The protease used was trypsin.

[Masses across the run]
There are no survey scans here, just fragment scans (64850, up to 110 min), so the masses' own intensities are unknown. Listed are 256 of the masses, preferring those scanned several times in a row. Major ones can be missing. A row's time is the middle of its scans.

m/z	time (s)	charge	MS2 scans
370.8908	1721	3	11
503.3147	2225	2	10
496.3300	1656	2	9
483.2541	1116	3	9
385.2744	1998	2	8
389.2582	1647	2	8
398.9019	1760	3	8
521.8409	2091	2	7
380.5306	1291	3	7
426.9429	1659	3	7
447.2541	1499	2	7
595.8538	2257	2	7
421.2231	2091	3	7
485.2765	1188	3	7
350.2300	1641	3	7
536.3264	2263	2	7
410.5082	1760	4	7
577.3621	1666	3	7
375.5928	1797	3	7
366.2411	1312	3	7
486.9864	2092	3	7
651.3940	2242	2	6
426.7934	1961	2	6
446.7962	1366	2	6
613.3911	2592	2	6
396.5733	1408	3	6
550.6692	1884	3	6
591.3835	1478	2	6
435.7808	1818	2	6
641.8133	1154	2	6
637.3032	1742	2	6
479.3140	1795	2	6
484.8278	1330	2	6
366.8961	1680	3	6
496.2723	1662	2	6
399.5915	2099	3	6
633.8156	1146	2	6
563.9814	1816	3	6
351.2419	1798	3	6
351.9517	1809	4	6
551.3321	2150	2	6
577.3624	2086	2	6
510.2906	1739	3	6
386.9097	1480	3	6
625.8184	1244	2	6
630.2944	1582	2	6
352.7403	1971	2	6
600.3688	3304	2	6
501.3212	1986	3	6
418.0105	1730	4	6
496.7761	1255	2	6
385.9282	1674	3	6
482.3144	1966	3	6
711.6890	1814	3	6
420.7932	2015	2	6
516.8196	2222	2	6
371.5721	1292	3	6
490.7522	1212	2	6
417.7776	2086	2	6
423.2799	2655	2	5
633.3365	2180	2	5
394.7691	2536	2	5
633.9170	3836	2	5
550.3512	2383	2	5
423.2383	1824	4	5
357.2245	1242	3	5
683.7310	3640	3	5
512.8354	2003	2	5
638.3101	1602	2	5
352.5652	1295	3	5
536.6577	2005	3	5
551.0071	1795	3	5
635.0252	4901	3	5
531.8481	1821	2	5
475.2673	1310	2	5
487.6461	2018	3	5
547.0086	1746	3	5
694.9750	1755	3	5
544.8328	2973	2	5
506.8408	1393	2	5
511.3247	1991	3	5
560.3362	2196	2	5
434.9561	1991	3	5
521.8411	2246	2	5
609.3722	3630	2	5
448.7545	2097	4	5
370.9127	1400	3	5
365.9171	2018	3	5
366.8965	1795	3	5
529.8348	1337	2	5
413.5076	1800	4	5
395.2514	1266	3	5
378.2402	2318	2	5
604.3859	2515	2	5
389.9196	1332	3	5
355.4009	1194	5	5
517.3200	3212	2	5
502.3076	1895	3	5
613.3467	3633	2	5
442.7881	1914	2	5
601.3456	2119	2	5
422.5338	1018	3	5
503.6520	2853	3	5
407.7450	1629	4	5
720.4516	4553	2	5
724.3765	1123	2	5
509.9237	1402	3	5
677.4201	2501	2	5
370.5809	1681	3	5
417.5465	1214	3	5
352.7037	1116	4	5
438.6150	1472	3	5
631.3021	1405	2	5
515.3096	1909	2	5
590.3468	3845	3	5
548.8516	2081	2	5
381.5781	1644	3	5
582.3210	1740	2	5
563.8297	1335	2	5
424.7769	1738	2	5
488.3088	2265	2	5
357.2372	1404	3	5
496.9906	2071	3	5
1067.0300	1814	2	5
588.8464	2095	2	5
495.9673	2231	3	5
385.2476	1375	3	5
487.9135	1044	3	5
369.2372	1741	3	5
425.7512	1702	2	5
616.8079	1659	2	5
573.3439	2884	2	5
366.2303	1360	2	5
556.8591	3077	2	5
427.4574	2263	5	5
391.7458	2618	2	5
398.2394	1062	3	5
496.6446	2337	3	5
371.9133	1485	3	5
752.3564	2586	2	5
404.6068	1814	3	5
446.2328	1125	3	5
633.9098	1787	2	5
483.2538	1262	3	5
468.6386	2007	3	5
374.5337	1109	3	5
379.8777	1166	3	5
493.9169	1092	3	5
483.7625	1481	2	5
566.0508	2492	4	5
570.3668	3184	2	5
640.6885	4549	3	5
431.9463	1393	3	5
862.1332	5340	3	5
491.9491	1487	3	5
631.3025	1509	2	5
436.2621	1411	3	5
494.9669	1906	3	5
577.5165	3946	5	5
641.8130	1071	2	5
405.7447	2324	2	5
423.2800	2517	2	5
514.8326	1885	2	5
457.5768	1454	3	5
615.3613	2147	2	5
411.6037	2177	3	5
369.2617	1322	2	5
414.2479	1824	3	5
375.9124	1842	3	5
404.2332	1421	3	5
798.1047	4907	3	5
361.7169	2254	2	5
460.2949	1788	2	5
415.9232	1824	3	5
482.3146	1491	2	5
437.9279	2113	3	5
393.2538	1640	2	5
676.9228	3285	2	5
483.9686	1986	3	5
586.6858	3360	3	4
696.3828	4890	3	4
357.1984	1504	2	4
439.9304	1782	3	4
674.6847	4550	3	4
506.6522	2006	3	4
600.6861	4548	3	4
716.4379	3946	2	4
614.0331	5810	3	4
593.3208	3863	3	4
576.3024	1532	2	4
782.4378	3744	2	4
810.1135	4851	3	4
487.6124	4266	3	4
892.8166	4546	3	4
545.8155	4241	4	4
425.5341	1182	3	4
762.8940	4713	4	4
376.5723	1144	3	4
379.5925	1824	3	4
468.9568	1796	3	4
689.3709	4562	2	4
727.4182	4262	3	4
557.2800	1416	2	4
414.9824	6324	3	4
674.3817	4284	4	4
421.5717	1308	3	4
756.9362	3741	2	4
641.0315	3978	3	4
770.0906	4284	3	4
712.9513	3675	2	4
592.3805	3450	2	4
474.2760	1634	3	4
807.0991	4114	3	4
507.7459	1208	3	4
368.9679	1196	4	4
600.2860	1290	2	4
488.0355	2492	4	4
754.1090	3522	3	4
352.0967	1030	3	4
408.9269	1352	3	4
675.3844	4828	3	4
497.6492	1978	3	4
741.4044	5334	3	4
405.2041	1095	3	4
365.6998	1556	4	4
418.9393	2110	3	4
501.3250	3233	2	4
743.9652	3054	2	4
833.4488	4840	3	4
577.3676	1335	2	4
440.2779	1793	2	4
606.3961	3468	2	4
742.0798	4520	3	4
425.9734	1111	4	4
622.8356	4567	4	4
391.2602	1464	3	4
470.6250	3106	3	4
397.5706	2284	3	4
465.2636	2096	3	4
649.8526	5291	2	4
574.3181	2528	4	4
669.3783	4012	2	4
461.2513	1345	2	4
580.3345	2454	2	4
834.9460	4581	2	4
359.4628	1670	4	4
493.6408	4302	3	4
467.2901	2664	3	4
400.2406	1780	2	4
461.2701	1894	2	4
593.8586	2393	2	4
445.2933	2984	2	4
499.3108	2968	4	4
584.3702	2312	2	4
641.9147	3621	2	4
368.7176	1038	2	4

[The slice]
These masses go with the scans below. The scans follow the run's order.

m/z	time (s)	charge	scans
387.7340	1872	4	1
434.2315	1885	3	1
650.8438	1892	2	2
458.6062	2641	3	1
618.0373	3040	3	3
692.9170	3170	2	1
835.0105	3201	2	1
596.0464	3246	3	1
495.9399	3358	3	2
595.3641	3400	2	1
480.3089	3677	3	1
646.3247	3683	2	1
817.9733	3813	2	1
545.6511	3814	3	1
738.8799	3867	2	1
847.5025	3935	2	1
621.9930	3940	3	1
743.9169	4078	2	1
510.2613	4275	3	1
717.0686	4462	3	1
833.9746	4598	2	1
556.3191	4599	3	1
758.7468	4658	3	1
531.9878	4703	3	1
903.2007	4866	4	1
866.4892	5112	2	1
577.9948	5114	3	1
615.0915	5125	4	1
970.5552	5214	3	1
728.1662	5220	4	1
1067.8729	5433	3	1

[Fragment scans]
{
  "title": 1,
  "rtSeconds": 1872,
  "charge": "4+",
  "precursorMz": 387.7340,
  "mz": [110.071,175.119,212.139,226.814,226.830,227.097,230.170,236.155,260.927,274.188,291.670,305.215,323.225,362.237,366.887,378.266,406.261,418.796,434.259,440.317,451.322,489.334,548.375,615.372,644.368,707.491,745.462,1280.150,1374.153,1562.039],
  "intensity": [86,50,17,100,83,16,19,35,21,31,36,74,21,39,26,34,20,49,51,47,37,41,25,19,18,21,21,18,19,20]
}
Best hit: no reliable match

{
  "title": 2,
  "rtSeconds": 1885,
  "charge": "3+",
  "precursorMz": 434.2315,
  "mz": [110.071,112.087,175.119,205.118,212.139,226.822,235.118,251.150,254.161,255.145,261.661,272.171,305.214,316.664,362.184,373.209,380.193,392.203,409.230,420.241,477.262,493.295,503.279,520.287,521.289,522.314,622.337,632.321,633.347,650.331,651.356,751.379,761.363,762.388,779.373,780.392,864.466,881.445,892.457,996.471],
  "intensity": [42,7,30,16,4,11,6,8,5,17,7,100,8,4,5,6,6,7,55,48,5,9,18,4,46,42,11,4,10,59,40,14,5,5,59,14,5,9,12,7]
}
Best hit: [TMTpro]-DTEELHPR
Match confidence: very strong, 99%
Peaks accounted for: 110.071 Imm-H, 112.087 Imm-R-NH3, 175.119 y1, 205.118 y3²⁺, 235.118 int HP, 251.150 int LH, 254.161 y2-H2O, 255.145 y2-NH3, 261.661 y4²⁺, 272.171 y2, 305.214 cleaved tag, 362.184 int ELH-H2O, 380.193 int ELH, 392.203 y3-NH3, 409.230 y3, 420.241 b1, 493.295 a2, 503.279 b2-H2O, 521.289 b2, 522.314 y4, 622.337 a3, 632.321 b3-H2O, 633.347 y5-H2O, 650.331 b3, 651.356 y5, 751.379 a4, 761.363 b4-H2O, 762.388 y6-H2O, 779.373 b4, 780.392 y6, 864.466 a5, 881.445 y7, 892.457 b5

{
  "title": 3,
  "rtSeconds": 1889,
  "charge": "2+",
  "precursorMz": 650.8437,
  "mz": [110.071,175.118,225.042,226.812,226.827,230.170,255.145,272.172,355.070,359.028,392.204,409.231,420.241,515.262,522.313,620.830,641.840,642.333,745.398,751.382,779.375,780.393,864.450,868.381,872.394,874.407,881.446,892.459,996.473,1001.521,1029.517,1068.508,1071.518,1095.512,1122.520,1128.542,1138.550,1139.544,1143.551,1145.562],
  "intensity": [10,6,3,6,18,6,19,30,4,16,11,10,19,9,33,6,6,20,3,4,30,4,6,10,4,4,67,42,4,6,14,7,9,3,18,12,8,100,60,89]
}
The same neutral mass as scan 2, in a different charge state and at about the same time. Recurring here: scan 2's b4, b5, y1, y2, y3, y4, y6 and y7.
Best hit: [TMTpro]-DTEELHPR
Match confidence: very strong, 99%
Peaks accounted for: 110.071 Imm-H, 175.118 y1, 255.145 y2-NH3, 272.172 y2, 392.204 y3-NH3, 409.231 y3, 420.241 b1, 515.262 b6²⁺, 522.313 y4, 641.840 prec-H2O²⁺, 642.333 prec-NH3²⁺, 751.382 a4, 779.375 b4, 780.393 y6, 881.446 y7, 892.459 b5, 1001.521 a6, 1029.517 b6

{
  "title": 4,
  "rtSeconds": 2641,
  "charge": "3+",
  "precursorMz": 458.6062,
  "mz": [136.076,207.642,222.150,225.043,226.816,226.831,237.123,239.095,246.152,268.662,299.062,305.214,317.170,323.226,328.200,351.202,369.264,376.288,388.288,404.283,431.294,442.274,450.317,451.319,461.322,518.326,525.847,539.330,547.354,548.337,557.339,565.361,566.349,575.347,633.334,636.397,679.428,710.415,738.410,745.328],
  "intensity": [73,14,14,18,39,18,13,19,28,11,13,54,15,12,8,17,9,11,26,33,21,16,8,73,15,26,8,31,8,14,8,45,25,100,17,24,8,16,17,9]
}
Best hit: [TMTpro]-VNGYANK[TMTpro]
Match confidence: very strong, 99%
Peaks accounted for: 136.076 Imm-Y, 305.214 cleaved tag, 376.288 a1, 404.283 b1, 451.319 y1, 518.326 b2, 547.354 a3, 548.337 y2-NH3, 557.339 b3-H2O, 565.361 y2, 575.347 b3, 636.397 y3, 710.415 a4, 738.410 b4

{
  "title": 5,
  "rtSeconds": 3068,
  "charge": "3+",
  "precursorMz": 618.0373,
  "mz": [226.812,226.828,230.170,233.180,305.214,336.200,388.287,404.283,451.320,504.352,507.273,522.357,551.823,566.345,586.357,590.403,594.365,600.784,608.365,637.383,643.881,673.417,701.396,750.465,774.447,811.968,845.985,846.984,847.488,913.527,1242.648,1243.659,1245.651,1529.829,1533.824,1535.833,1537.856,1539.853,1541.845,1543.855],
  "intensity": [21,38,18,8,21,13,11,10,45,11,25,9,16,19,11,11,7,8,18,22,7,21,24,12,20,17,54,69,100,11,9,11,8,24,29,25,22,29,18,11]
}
Best hit: [TMTpro]-SDK[TMTpro]YLADK[TMTpro]
Match confidence: very strong, 99%
Peaks accounted for: 305.214 cleaved tag, 451.320 y1, 507.273 b2, 551.823 b4²⁺, 566.345 y2, 608.365 b5²⁺, 637.383 y3, 643.881 b6²⁺, 673.417 y6²⁺, 701.396 b7²⁺, 750.465 y4, 913.527 y5

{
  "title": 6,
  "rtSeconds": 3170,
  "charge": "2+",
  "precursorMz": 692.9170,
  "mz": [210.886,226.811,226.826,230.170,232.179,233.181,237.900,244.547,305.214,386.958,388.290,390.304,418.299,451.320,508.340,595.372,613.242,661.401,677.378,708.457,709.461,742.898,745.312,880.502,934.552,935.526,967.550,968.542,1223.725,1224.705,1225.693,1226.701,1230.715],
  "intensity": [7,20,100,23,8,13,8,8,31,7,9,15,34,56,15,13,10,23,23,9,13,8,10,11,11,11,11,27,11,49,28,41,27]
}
Best hit: [TMTpro]-ISGDISGK[TMTpro]
Match confidence: very strong, 99%
Peaks accounted for: 305.214 cleaved tag, 390.304 a1, 418.299 b1, 451.320 y1, 508.340 y2, 595.372 y3, 677.378 b4, 708.457 y4, 880.502 y6

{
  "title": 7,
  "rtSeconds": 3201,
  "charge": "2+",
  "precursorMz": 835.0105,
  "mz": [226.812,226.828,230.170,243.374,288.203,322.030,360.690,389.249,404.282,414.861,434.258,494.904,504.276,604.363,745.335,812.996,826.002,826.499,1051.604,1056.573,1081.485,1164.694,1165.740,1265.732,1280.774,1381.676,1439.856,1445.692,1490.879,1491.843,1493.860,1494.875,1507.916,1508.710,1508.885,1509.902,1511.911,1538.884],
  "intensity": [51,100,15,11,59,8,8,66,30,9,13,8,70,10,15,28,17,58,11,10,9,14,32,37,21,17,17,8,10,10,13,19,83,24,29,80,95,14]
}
Best hit: [TMTpro]-VTIK[TMTpro]DDTIR
Match confidence: very strong, 99%
Peaks accounted for: 288.203 y2, 389.249 y3, 404.282 b1, 504.276 y4, 826.002 prec-H2O²⁺, 826.499 prec-NH3²⁺, 1051.604 y6, 1164.694 y7, 1165.740 b5, 1265.732 y8, 1280.774 b6

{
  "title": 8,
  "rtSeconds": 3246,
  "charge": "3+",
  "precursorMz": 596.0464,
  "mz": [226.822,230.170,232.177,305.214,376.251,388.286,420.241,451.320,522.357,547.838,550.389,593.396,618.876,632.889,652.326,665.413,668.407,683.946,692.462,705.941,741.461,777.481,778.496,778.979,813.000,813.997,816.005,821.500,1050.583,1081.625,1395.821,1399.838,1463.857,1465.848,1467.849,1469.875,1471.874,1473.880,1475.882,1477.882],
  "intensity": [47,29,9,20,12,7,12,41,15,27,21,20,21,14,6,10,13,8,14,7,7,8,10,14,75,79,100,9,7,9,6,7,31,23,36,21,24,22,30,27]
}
Best hit: [TMTpro]-N[Deamidated]K[TMTpro]LEVAAK[TMTpro]
Match confidence: very strong, 99%
Peaks accounted for: 305.214 cleaved tag, 420.241 b1, 451.320 y1, 522.357 y2, 547.838 b4²⁺, 593.396 y3, 632.889 b6²⁺, 668.407 b7²⁺, 683.946 y7²⁺, 692.462 y4, 821.500 y5

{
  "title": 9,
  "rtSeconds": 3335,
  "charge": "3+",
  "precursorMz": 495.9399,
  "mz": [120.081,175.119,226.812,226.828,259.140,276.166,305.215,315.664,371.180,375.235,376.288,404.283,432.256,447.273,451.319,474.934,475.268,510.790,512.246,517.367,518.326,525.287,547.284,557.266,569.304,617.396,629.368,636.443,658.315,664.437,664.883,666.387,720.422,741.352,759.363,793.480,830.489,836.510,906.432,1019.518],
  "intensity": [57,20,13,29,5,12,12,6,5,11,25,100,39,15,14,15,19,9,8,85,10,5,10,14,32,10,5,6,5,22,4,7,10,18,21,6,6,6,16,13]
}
Best hit: [TMTpro]-VLFEM[Oxidation]NGVTR
Match confidence: very strong, 99%
Peaks accounted for: 120.081 Imm-F, 175.119 y1, 259.140 y2-NH3, 276.166 y2, 305.215 cleaved tag, 375.235 y3, 376.288 a1, 404.283 b1, 432.256 y4, 517.367 b2, 636.443 a3, 664.437 b3, 793.480 b4

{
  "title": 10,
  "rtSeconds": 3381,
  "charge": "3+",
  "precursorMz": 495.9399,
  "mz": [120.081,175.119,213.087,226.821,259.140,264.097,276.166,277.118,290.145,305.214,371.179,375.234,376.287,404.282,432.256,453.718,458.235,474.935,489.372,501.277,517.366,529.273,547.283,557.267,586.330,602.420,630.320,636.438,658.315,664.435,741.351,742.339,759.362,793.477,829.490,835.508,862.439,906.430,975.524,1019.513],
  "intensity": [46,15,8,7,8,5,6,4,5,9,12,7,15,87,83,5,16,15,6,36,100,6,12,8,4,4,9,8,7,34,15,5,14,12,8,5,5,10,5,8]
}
Same precursor as scan 9. Recurring here: that scan's b1, b2, b3, b4, y1, y2, y3 and y4.
Best hit: [TMTpro]-VLFEM[Oxidation]NGVTR
Match confidence: very strong, 99%
Peaks accounted for: 120.081 Imm-F, 175.119 y1, 259.140 y2-NH3, 276.166 y2, 277.118 int FE, 305.214 cleaved tag, 375.234 y3, 376.287 a1, 404.282 b1, 432.256 y4, 489.372 a2, 517.366 b2, 529.273 y5-NH3, 636.438 a3, 664.435 b3, 793.477 b4

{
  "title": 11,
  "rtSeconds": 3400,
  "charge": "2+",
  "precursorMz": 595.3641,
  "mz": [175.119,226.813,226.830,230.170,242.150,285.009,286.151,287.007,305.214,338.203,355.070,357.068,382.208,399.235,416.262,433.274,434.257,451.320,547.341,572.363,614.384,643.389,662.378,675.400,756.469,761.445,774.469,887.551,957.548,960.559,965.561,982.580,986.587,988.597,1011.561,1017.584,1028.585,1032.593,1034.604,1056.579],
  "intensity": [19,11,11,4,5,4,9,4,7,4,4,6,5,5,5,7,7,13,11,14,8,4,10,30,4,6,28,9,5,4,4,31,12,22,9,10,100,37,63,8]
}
Best hit: [TMTpro]-T[Formyl]IQVLQR
Match confidence: strong, 90%
Peaks accounted for: 175.119 y1, 286.151 y2-NH3, 305.214 cleaved tag, 399.235 y3-NH3, 416.262 y3, 434.257 b1, 547.341 b2, 643.389 y5, 675.400 b3, 756.469 y6, 774.469 b4, 887.551 b5

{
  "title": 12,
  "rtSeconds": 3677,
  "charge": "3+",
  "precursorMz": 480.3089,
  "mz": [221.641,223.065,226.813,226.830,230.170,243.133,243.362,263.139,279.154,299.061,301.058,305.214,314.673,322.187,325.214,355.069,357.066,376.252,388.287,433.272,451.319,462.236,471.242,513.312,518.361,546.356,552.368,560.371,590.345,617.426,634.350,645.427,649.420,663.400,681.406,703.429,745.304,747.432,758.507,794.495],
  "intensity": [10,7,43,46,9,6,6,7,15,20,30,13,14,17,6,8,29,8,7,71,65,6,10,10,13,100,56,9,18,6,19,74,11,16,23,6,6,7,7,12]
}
Best hit: [TMTpro]-QLVIETK[TMTpro]
Match confidence: very strong, 99%
Peaks accounted for: 243.133 int IE, 305.214 cleaved tag, 433.272 b1, 451.319 y1, 518.361 a2, 546.356 b2, 552.368 y2, 617.426 a3, 645.427 b3, 663.400 y3-H2O, 681.406 y3, 758.507 b4, 794.495 y4

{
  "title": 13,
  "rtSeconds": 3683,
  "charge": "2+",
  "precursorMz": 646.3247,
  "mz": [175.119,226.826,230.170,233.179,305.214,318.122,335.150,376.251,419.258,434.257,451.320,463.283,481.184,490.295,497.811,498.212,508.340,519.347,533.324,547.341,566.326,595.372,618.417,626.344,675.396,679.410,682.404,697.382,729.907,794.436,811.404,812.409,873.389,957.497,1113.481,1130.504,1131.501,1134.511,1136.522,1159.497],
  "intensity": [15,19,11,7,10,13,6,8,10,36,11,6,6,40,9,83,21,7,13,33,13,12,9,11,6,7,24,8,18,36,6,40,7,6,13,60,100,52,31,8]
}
Best hit: [TMTpro]-NFLDYC[Carbamidomethyl]R
Match confidence: very strong, 99%
Peaks accounted for: 175.119 y1, 305.214 cleaved tag, 318.122 y2-NH3, 335.150 y2, 419.258 b1, 481.184 y3-NH3, 498.212 y3, 566.326 b2, 679.410 b3, 794.436 b4, 873.389 y6, 957.497 b5

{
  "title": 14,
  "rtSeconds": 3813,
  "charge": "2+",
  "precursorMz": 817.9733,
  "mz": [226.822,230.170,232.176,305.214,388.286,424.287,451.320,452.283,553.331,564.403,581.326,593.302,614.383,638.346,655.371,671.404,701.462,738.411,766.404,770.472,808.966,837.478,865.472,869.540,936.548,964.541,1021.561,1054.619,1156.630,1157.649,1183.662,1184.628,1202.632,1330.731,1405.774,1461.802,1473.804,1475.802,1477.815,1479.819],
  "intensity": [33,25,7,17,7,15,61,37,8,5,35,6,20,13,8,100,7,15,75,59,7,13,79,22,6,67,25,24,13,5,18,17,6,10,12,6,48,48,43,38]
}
Best hit: [TMTpro]-FEGQVVGYK[TMTpro]
Match confidence: very strong, 99%
Peaks accounted for: 305.214 cleaved tag, 424.287 a1, 451.320 y1, 452.283 b1, 553.331 a2, 581.326 b2, 614.383 y2, 638.346 b3, 671.404 y3, 738.411 a4, 766.404 b4, 770.472 y4, 808.966 prec-H2O²⁺, 837.478 a5, 865.472 b5, 869.540 y5, 936.548 a6, 964.541 b6, 1021.561 b7, 1054.619 y7, 1156.630 a8, 1183.662 y8, 1184.628 b8

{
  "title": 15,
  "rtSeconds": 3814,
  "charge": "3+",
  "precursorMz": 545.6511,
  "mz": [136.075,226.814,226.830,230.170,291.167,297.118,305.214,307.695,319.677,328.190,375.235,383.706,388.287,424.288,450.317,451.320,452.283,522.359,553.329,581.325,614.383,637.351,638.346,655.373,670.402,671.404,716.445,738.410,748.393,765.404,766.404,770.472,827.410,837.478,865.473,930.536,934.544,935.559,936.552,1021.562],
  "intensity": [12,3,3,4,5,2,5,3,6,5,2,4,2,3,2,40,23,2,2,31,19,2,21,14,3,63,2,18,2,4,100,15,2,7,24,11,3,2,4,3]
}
Same neutral mass as scan 14, in a different charge state and at about the same time. The peaks in common include that scan's b3, b4, b5, b7, y1, y2, y3 and y4.
Best hit: [TMTpro]-FEGQVVGYK[TMTpro]
Match confidence: very strong, 99%
Peaks accounted for: 136.075 Imm-Y, 305.214 cleaved tag, 307.695 y2²⁺, 424.288 a1, 451.320 y1, 452.283 b1, 553.329 a2, 581.325 b2, 614.383 y2, 638.346 b3, 671.404 y3, 738.410 a4, 748.393 b4-H2O, 766.404 b4, 770.472 y4, 837.478 a5, 865.473 b5, 1021.562 b7

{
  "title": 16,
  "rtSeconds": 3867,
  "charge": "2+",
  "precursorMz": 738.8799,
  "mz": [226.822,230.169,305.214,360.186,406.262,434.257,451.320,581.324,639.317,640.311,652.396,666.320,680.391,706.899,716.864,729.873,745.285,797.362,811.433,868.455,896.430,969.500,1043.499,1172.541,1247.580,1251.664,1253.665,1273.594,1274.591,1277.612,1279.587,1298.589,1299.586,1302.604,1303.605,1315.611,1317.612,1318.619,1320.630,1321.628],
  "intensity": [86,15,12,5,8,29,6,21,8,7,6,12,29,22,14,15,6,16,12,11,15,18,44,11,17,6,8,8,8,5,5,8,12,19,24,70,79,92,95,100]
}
Best hit: [TMTpro]-EFVMGTMTTR
Match confidence: very strong, 99%
Peaks accounted for: 305.214 cleaved tag, 360.186 y3-NH3, 406.262 a1, 434.257 b1, 581.324 b2, 652.396 a3, 666.320 y6, 680.391 b3, 729.873 prec-H2O²⁺, 797.362 y7, 811.433 b4, 868.455 b5, 896.430 y8, 969.500 b6, 1043.499 y9

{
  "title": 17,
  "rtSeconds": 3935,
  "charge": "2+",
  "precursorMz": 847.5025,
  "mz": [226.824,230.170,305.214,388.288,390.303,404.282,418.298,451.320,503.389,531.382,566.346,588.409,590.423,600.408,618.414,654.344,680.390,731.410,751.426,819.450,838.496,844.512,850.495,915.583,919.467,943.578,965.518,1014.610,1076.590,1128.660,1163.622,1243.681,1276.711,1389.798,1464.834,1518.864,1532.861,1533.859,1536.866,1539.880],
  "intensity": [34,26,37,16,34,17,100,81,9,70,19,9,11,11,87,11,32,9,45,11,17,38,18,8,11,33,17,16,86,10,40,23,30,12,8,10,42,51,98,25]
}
Best hit: [TMTpro]-LLSPEVANDK[TMTpro]
Match confidence: very strong, 99%
Peaks accounted for: 305.214 cleaved tag, 390.303 a1, 418.298 b1, 451.320 y1, 503.389 a2, 531.382 b2, 566.346 y2, 590.423 a3, 600.408 b3-H2O, 618.414 b3, 680.390 y3, 751.426 y4, 838.496 prec-H2O²⁺, 844.512 b5, 850.495 y5, 915.583 a6, 943.578 b6, 1014.610 b7, 1076.590 y7, 1128.660 b8, 1163.622 y8, 1243.681 b9, 1276.711 y9

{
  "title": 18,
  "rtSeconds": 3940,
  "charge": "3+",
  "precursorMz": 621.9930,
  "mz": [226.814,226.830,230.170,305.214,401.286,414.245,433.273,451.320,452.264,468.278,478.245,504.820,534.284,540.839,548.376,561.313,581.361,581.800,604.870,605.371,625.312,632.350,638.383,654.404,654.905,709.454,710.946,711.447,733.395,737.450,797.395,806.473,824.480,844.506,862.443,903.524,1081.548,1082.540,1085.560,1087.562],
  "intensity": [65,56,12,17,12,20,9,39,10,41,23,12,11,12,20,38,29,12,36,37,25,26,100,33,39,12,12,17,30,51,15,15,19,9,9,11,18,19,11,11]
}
Best hit: [TMTpro]-YIGVSNETAFGVM[Oxidation]R
Match confidence: very strong, 99%
Peaks accounted for: 305.214 cleaved tag, 414.245 y4-CH4SO, 468.278 b1, 478.245 y4, 561.313 y5-CH4SO, 581.361 b2, 625.312 y5, 632.350 y6-CH4SO, 638.383 b3, 709.454 a4, 733.395 y7-CH4SO, 737.450 b4, 797.395 y7, 806.473 b5-H2O, 824.480 b5, 862.443 y8-CH4SO

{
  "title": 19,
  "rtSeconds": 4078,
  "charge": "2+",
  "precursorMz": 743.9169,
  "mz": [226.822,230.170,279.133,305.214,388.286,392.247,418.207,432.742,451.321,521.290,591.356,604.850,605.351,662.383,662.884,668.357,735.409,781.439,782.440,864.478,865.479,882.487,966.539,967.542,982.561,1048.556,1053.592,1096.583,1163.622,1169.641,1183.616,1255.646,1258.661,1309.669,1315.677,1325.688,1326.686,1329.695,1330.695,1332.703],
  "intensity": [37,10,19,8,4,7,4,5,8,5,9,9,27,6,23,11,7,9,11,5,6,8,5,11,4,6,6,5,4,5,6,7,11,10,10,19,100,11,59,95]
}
Best hit: [TMTpro]-SEFITVARPY
Match confidence: very strong, 99%
Peaks accounted for: 279.133 y2, 305.214 cleaved tag, 392.247 b1, 418.207 y3-NH3, 521.290 b2, 604.850 b8²⁺, 668.357 b3, 781.439 b4, 864.478 b5-H2O, 882.487 b5, 966.539 y8

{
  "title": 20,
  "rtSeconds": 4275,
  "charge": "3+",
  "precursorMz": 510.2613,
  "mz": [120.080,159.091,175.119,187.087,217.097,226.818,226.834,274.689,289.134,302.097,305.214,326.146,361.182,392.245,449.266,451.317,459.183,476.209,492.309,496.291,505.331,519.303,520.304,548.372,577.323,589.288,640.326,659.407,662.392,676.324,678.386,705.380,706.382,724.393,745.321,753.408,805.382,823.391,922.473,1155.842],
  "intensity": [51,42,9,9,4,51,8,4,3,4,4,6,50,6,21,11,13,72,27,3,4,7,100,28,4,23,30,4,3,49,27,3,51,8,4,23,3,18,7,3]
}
Best hit: [TMTpro]-SGAWFSIN[Deamidated]GER
Match confidence: very strong, 99%
Peaks accounted for: 120.080 Imm-F, 159.091 Imm-W, 175.119 y1, 302.097 int N[Deamidated]GE, 305.214 cleaved tag, 361.182 y3, 392.245 b1, 449.266 b2, 459.183 y4-NH3, 476.209 y4, 492.309 a3, 520.304 b3, 589.288 y5, 676.324 y6, 678.386 a4, 706.382 b4, 805.382 y7-H2O, 823.391 y7, 922.473 b6-H2O

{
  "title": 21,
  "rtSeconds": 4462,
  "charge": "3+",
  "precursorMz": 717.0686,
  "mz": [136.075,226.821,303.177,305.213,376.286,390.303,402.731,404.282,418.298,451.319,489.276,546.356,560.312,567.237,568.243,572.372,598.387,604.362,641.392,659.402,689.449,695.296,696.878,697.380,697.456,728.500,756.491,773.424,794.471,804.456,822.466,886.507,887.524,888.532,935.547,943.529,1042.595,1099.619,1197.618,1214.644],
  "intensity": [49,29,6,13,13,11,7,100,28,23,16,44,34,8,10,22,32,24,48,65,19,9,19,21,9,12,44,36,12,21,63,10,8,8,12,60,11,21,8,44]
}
Best hit: [TMTpro]-VPASYIN[Deamidated]GVGLNVASVQR
Match confidence: very strong, 99%
Peaks accounted for: 136.075 Imm-Y, 303.177 y2, 305.213 cleaved tag, 376.286 a1, 404.282 b1, 489.276 y4, 560.312 y5, 572.372 b3, 641.392 b4-H2O, 659.402 b4, 773.424 y7, 794.471 a5, 804.456 b5-H2O, 822.466 b5, 886.507 y8, 935.547 b6, 943.529 y9, 1042.595 y10, 1099.619 y11, 1197.618 y12-NH3, 1214.644 y12

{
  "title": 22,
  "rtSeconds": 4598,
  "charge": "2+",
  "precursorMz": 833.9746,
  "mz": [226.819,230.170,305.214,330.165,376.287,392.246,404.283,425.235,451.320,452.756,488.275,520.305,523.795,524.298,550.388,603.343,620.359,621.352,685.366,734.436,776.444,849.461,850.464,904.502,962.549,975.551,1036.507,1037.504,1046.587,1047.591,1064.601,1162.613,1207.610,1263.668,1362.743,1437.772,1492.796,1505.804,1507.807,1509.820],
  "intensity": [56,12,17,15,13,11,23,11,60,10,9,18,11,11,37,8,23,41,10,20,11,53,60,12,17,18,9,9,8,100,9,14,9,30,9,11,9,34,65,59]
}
Best hit: [TMTpro]-VTDGVQALQYLR
Match confidence: very strong, 99%
Peaks accounted for: 305.214 cleaved tag, 376.287 a1, 404.283 b1, 524.298 y9²⁺, 620.359 b3, 776.444 b5, 904.502 b6, 975.551 b7, 1047.591 y9, 1162.613 y10, 1263.668 y11

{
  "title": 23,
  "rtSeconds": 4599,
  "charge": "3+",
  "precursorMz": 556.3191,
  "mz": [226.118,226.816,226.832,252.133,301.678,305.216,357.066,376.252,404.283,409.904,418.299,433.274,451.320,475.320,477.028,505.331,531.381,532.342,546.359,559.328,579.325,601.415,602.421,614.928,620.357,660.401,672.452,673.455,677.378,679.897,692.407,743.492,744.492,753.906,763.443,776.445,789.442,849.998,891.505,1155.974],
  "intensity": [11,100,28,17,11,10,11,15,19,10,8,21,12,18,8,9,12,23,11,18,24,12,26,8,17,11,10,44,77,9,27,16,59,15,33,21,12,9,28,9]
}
The same neutral mass as scan 22, in a different charge state and at about the same time. The peaks in common include scan 22's b1, b3 and b5.
Best hit: [TMTpro]-VTDGVQALQYLR
Match confidence: very strong, 99%
Peaks accounted for: 305.216 cleaved tag, 404.283 b1, 505.331 b2, 579.325 y4, 620.357 b3, 677.378 b4, 692.407 y5, 763.443 y6, 776.445 b5, 891.505 y7

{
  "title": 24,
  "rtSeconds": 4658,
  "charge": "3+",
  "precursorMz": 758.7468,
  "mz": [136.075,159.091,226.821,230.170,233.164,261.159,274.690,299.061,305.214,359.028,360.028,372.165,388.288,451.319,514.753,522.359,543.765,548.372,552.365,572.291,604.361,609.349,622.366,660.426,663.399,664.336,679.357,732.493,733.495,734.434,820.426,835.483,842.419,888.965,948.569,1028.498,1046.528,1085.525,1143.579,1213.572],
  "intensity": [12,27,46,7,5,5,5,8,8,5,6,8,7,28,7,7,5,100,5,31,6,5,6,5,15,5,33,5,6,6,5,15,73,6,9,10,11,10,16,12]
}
Best hit: [TMTpro]-GTSEYWGQIITADPK[TMTpro]
Match confidence: very strong, 99%
Peaks accounted for: 136.075 Imm-Y, 159.091 Imm-W, 274.690 y2²⁺, 305.214 cleaved tag, 372.165 int WGQ, 451.319 y1, 548.372 y2, 663.399 y3, 679.357 b4, 734.434 y4, 835.483 y5, 842.419 b5, 948.569 y6, 1028.498 b6, 1085.525 b7, 1213.572 b8

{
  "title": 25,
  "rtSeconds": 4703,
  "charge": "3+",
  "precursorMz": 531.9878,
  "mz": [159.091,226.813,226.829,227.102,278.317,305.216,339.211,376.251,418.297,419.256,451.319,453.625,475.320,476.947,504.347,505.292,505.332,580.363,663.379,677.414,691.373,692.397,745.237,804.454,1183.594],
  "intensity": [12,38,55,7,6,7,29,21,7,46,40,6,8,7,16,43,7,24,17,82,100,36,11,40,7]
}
Best hit: [TMTpro]-AEWILPEK[TMTpro]
Match confidence: very strong, 99%
Peaks accounted for: 159.091 Imm-W, 227.102 int PE, 305.216 cleaved tag, 339.211 y3²⁺, 376.251 b1, 451.319 y1, 505.292 b2, 580.363 y2, 663.379 a3, 677.414 y3, 691.373 b3, 804.454 b4

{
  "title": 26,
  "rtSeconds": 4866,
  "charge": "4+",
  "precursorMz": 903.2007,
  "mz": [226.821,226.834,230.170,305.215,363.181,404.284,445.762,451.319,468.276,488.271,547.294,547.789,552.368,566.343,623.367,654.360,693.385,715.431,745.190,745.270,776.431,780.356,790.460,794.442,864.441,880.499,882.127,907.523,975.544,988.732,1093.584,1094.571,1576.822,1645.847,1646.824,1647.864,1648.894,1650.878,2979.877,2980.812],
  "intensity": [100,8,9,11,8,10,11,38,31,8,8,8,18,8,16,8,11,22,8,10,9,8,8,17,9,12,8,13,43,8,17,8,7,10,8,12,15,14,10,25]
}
Best hit: [TMTpro]-YPQTLEGLTTADPNC[Carbamidomethyl]SNWGPQPYYTK[TMTpro]
Match confidence: strong, 90%
Peaks accounted for: 305.215 cleaved tag, 451.319 y1, 468.276 b1, 488.271 y5²⁺, 552.368 y2, 693.385 b3, 715.431 y3, 776.431 b4-H2O, 794.442 b4, 907.523 b5, 975.544 y5, 1093.584 b7, 1576.822 b12-H2O

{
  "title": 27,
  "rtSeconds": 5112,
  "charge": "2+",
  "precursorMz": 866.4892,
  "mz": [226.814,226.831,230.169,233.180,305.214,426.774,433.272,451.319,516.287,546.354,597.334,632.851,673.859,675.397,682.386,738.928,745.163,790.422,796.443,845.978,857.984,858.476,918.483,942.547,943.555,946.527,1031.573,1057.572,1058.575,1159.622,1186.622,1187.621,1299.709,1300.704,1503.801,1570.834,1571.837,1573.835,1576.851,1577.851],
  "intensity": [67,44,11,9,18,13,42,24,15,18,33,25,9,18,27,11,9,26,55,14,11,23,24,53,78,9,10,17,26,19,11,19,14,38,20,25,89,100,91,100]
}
Best hit: [TMTpro]-QLEDQLQWLVR
Match confidence: very strong, 99%
Peaks accounted for: 305.214 cleaved tag, 433.272 b1, 546.354 b2, 675.397 b3, 790.422 b4, 857.984 prec-NH3²⁺, 918.483 b5, 942.547 y7, 1031.573 b6, 1057.572 y8, 1159.622 b7, 1186.622 y9, 1299.709 y10

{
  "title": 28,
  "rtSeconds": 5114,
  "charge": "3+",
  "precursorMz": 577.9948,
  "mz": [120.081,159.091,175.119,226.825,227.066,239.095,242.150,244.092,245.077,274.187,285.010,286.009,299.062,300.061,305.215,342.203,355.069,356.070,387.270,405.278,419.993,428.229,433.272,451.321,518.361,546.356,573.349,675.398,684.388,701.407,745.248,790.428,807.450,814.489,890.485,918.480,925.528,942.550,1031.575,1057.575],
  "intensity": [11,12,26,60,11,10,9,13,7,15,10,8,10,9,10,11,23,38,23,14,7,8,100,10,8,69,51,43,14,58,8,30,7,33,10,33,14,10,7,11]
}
The same neutral mass as scan 27, in a different charge state and at about the same time. Shared peaks include that scan's b1, b2, b3, b4, b5, b6, y7 and y8.
Best hit: [TMTpro]-QLEDQLQWLVR
Match confidence: very strong, 99%
Peaks accounted for: 159.091 Imm-W, 175.119 y1, 227.066 int ED-H2O, 242.150 int QL, 244.092 int DQ, 245.077 int ED, 274.187 y2, 305.215 cleaved tag, 387.270 y3, 405.278 a1, 428.229 int LQW, 433.272 b1, 518.361 a2, 546.356 b2, 573.349 y4, 675.398 b3, 684.388 y5-NH3, 701.407 y5, 790.428 b4, 814.489 y6, 890.485 a5, 918.480 b5, 925.528 y7-NH3, 942.550 y7, 1031.575 b6, 1057.575 y8

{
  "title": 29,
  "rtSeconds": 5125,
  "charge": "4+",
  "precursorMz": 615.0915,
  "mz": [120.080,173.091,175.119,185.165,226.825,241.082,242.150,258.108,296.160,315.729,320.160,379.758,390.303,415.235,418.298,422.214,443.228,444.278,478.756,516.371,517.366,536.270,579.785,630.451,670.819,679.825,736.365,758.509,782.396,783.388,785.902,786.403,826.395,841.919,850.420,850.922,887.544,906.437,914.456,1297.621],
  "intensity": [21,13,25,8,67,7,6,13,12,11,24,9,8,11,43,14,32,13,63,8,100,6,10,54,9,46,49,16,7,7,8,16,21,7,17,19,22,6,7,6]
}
Best hit: [TMTpro]-IVIQEVLEASDIPYRHDR
Match confidence: very strong, 99%
Peaks accounted for: 175.119 y1, 242.150 int IQ, 258.108 int QE, 390.303 a1, 418.298 b1, 422.214 y6²⁺, 478.756 y7²⁺, 517.366 b2, 536.270 y8²⁺, 579.785 y9²⁺, 630.451 b3, 670.819 y11-H2O²⁺, 679.825 y11²⁺, 736.365 y12²⁺, 758.509 b4, 785.902 y13²⁺, 826.395 y6-NH3, 850.420 y14²⁺, 850.922 y14²⁺ 13C, 887.544 b5, 914.456 y15²⁺

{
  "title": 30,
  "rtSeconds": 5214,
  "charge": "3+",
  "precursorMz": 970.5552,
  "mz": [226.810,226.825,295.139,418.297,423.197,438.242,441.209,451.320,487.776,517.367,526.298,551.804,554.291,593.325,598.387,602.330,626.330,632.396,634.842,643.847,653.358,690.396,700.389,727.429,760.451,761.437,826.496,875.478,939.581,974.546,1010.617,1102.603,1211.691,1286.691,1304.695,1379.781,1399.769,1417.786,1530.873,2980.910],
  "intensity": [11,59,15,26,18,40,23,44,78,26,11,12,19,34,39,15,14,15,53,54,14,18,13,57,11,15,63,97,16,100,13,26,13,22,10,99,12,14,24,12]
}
Best hit: [TMTpro]-LVN[Deamidated]ENVQTTLIPAGGSAIVEFK[TMTpro]
Match confidence: very strong, 98%
Peaks accounted for: 418.297 b1, 441.209 int PAGGSA, 451.320 y1, 517.367 b2, 598.387 y2, 632.396 b3, 690.396 y11²⁺, 727.429 y3, 761.437 b4, 826.496 y4, 875.478 b5, 939.581 y5, 974.546 b6, 1010.617 y6, 1102.603 b7, 1211.691 y9, 1286.691 b9-H2O, 1304.695 b9, 1379.781 y11, 1399.769 b10-H2O, 1417.786 b10, 1530.873 b11

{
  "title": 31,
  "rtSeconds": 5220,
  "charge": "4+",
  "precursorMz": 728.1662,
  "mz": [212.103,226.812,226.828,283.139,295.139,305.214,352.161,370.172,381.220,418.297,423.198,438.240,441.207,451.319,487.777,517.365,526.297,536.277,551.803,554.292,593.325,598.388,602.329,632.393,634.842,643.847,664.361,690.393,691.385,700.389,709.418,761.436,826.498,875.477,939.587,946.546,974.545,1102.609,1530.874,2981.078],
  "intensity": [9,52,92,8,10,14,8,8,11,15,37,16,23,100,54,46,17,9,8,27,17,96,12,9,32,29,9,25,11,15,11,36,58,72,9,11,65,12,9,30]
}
The same neutral mass as scan 30, in a different charge state and at about the same time. The peaks in common include that scan's b6, b7, b11, y1, y2, y4, y5 and y11²⁺.
Best hit: [TMTpro]-LVN[Deamidated]ENVQTTLIPAGGSAIVEFK[TMTpro]
Match confidence: very strong, 99%
Peaks accounted for: 283.139 int PAGG, 305.214 cleaved tag, 370.172 int PAGGS, 418.297 b1, 441.207 int PAGGSA, 451.319 y1, 517.365 b2, 598.388 y2, 632.393 b3, 690.393 y11²⁺, 709.418 y3-H2O, 761.436 b4, 826.498 y4, 875.477 b5, 939.587 y5, 946.546 a6, 974.545 b6, 1102.609 b7, 1530.874 b11

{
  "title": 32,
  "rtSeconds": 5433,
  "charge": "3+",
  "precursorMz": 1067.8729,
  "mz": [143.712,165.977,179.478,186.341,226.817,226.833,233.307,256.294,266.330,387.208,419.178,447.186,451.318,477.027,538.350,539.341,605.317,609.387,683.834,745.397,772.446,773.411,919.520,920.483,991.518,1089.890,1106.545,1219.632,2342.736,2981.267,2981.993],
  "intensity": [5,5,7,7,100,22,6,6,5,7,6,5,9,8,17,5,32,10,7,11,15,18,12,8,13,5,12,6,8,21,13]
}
Best hit: unassigned

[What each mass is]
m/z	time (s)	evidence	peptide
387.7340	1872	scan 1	unlabelled
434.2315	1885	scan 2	[TMTpro]-DTEELHPR
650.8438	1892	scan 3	[TMTpro]-DTEELHPR
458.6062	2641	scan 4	[TMTpro]-VNGYANK[TMTpro]
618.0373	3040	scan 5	[TMTpro]-SDK[TMTpro]YLADK[TMTpro]
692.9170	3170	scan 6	[TMTpro]-ISGDISGK[TMTpro]
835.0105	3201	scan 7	[TMTpro]-VTIK[TMTpro]DDTIR
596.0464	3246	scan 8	[TMTpro]-N[Deamidated]K[TMTpro]LEVAAK[TMTpro]
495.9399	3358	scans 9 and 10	[TMTpro]-VLFEM[Oxidation]NGVTR
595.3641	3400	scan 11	[TMTpro]-T[Formyl]IQVLQR
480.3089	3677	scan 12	[TMTpro]-QLVIETK[TMTpro]
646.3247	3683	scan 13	[TMTpro]-NFLDYC[Carbamidomethyl]R
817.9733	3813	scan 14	[TMTpro]-FEGQVVGYK[TMTpro]
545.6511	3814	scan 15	[TMTpro]-FEGQVVGYK[TMTpro]
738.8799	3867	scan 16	[TMTpro]-EFVMGTMTTR
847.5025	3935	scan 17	[TMTpro]-LLSPEVANDK[TMTpro]
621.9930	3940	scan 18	[TMTpro]-YIGVSNETAFGVM[Oxidation]R
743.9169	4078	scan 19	[TMTpro]-SEFITVARPY
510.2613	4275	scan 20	[TMTpro]-SGAWFSIN[Deamidated]GER
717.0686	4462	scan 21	[TMTpro]-VPASYIN[Deamidated]GVGLNVASVQR
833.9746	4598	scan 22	[TMTpro]-VTDGVQALQYLR
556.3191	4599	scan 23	[TMTpro]-VTDGVQALQYLR
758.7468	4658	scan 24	[TMTpro]-GTSEYWGQIITADPK[TMTpro]
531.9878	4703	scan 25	[TMTpro]-AEWILPEK[TMTpro]
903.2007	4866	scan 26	[TMTpro]-YPQTLEGLTTADPNC[Carbamidomethyl]SNWGPQPYYTK[TMTpro]
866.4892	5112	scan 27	[TMTpro]-QLEDQLQWLVR
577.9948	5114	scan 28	[TMTpro]-QLEDQLQWLVR
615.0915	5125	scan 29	[TMTpro]-IVIQEVLEASDIPYRHDR
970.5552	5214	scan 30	[TMTpro]-LVN[Deamidated]ENVQTTLIPAGGSAIVEFK[TMTpro]
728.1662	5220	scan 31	[TMTpro]-LVN[Deamidated]ENVQTTLIPAGGSAIVEFK[TMTpro]
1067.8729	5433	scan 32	unlabelled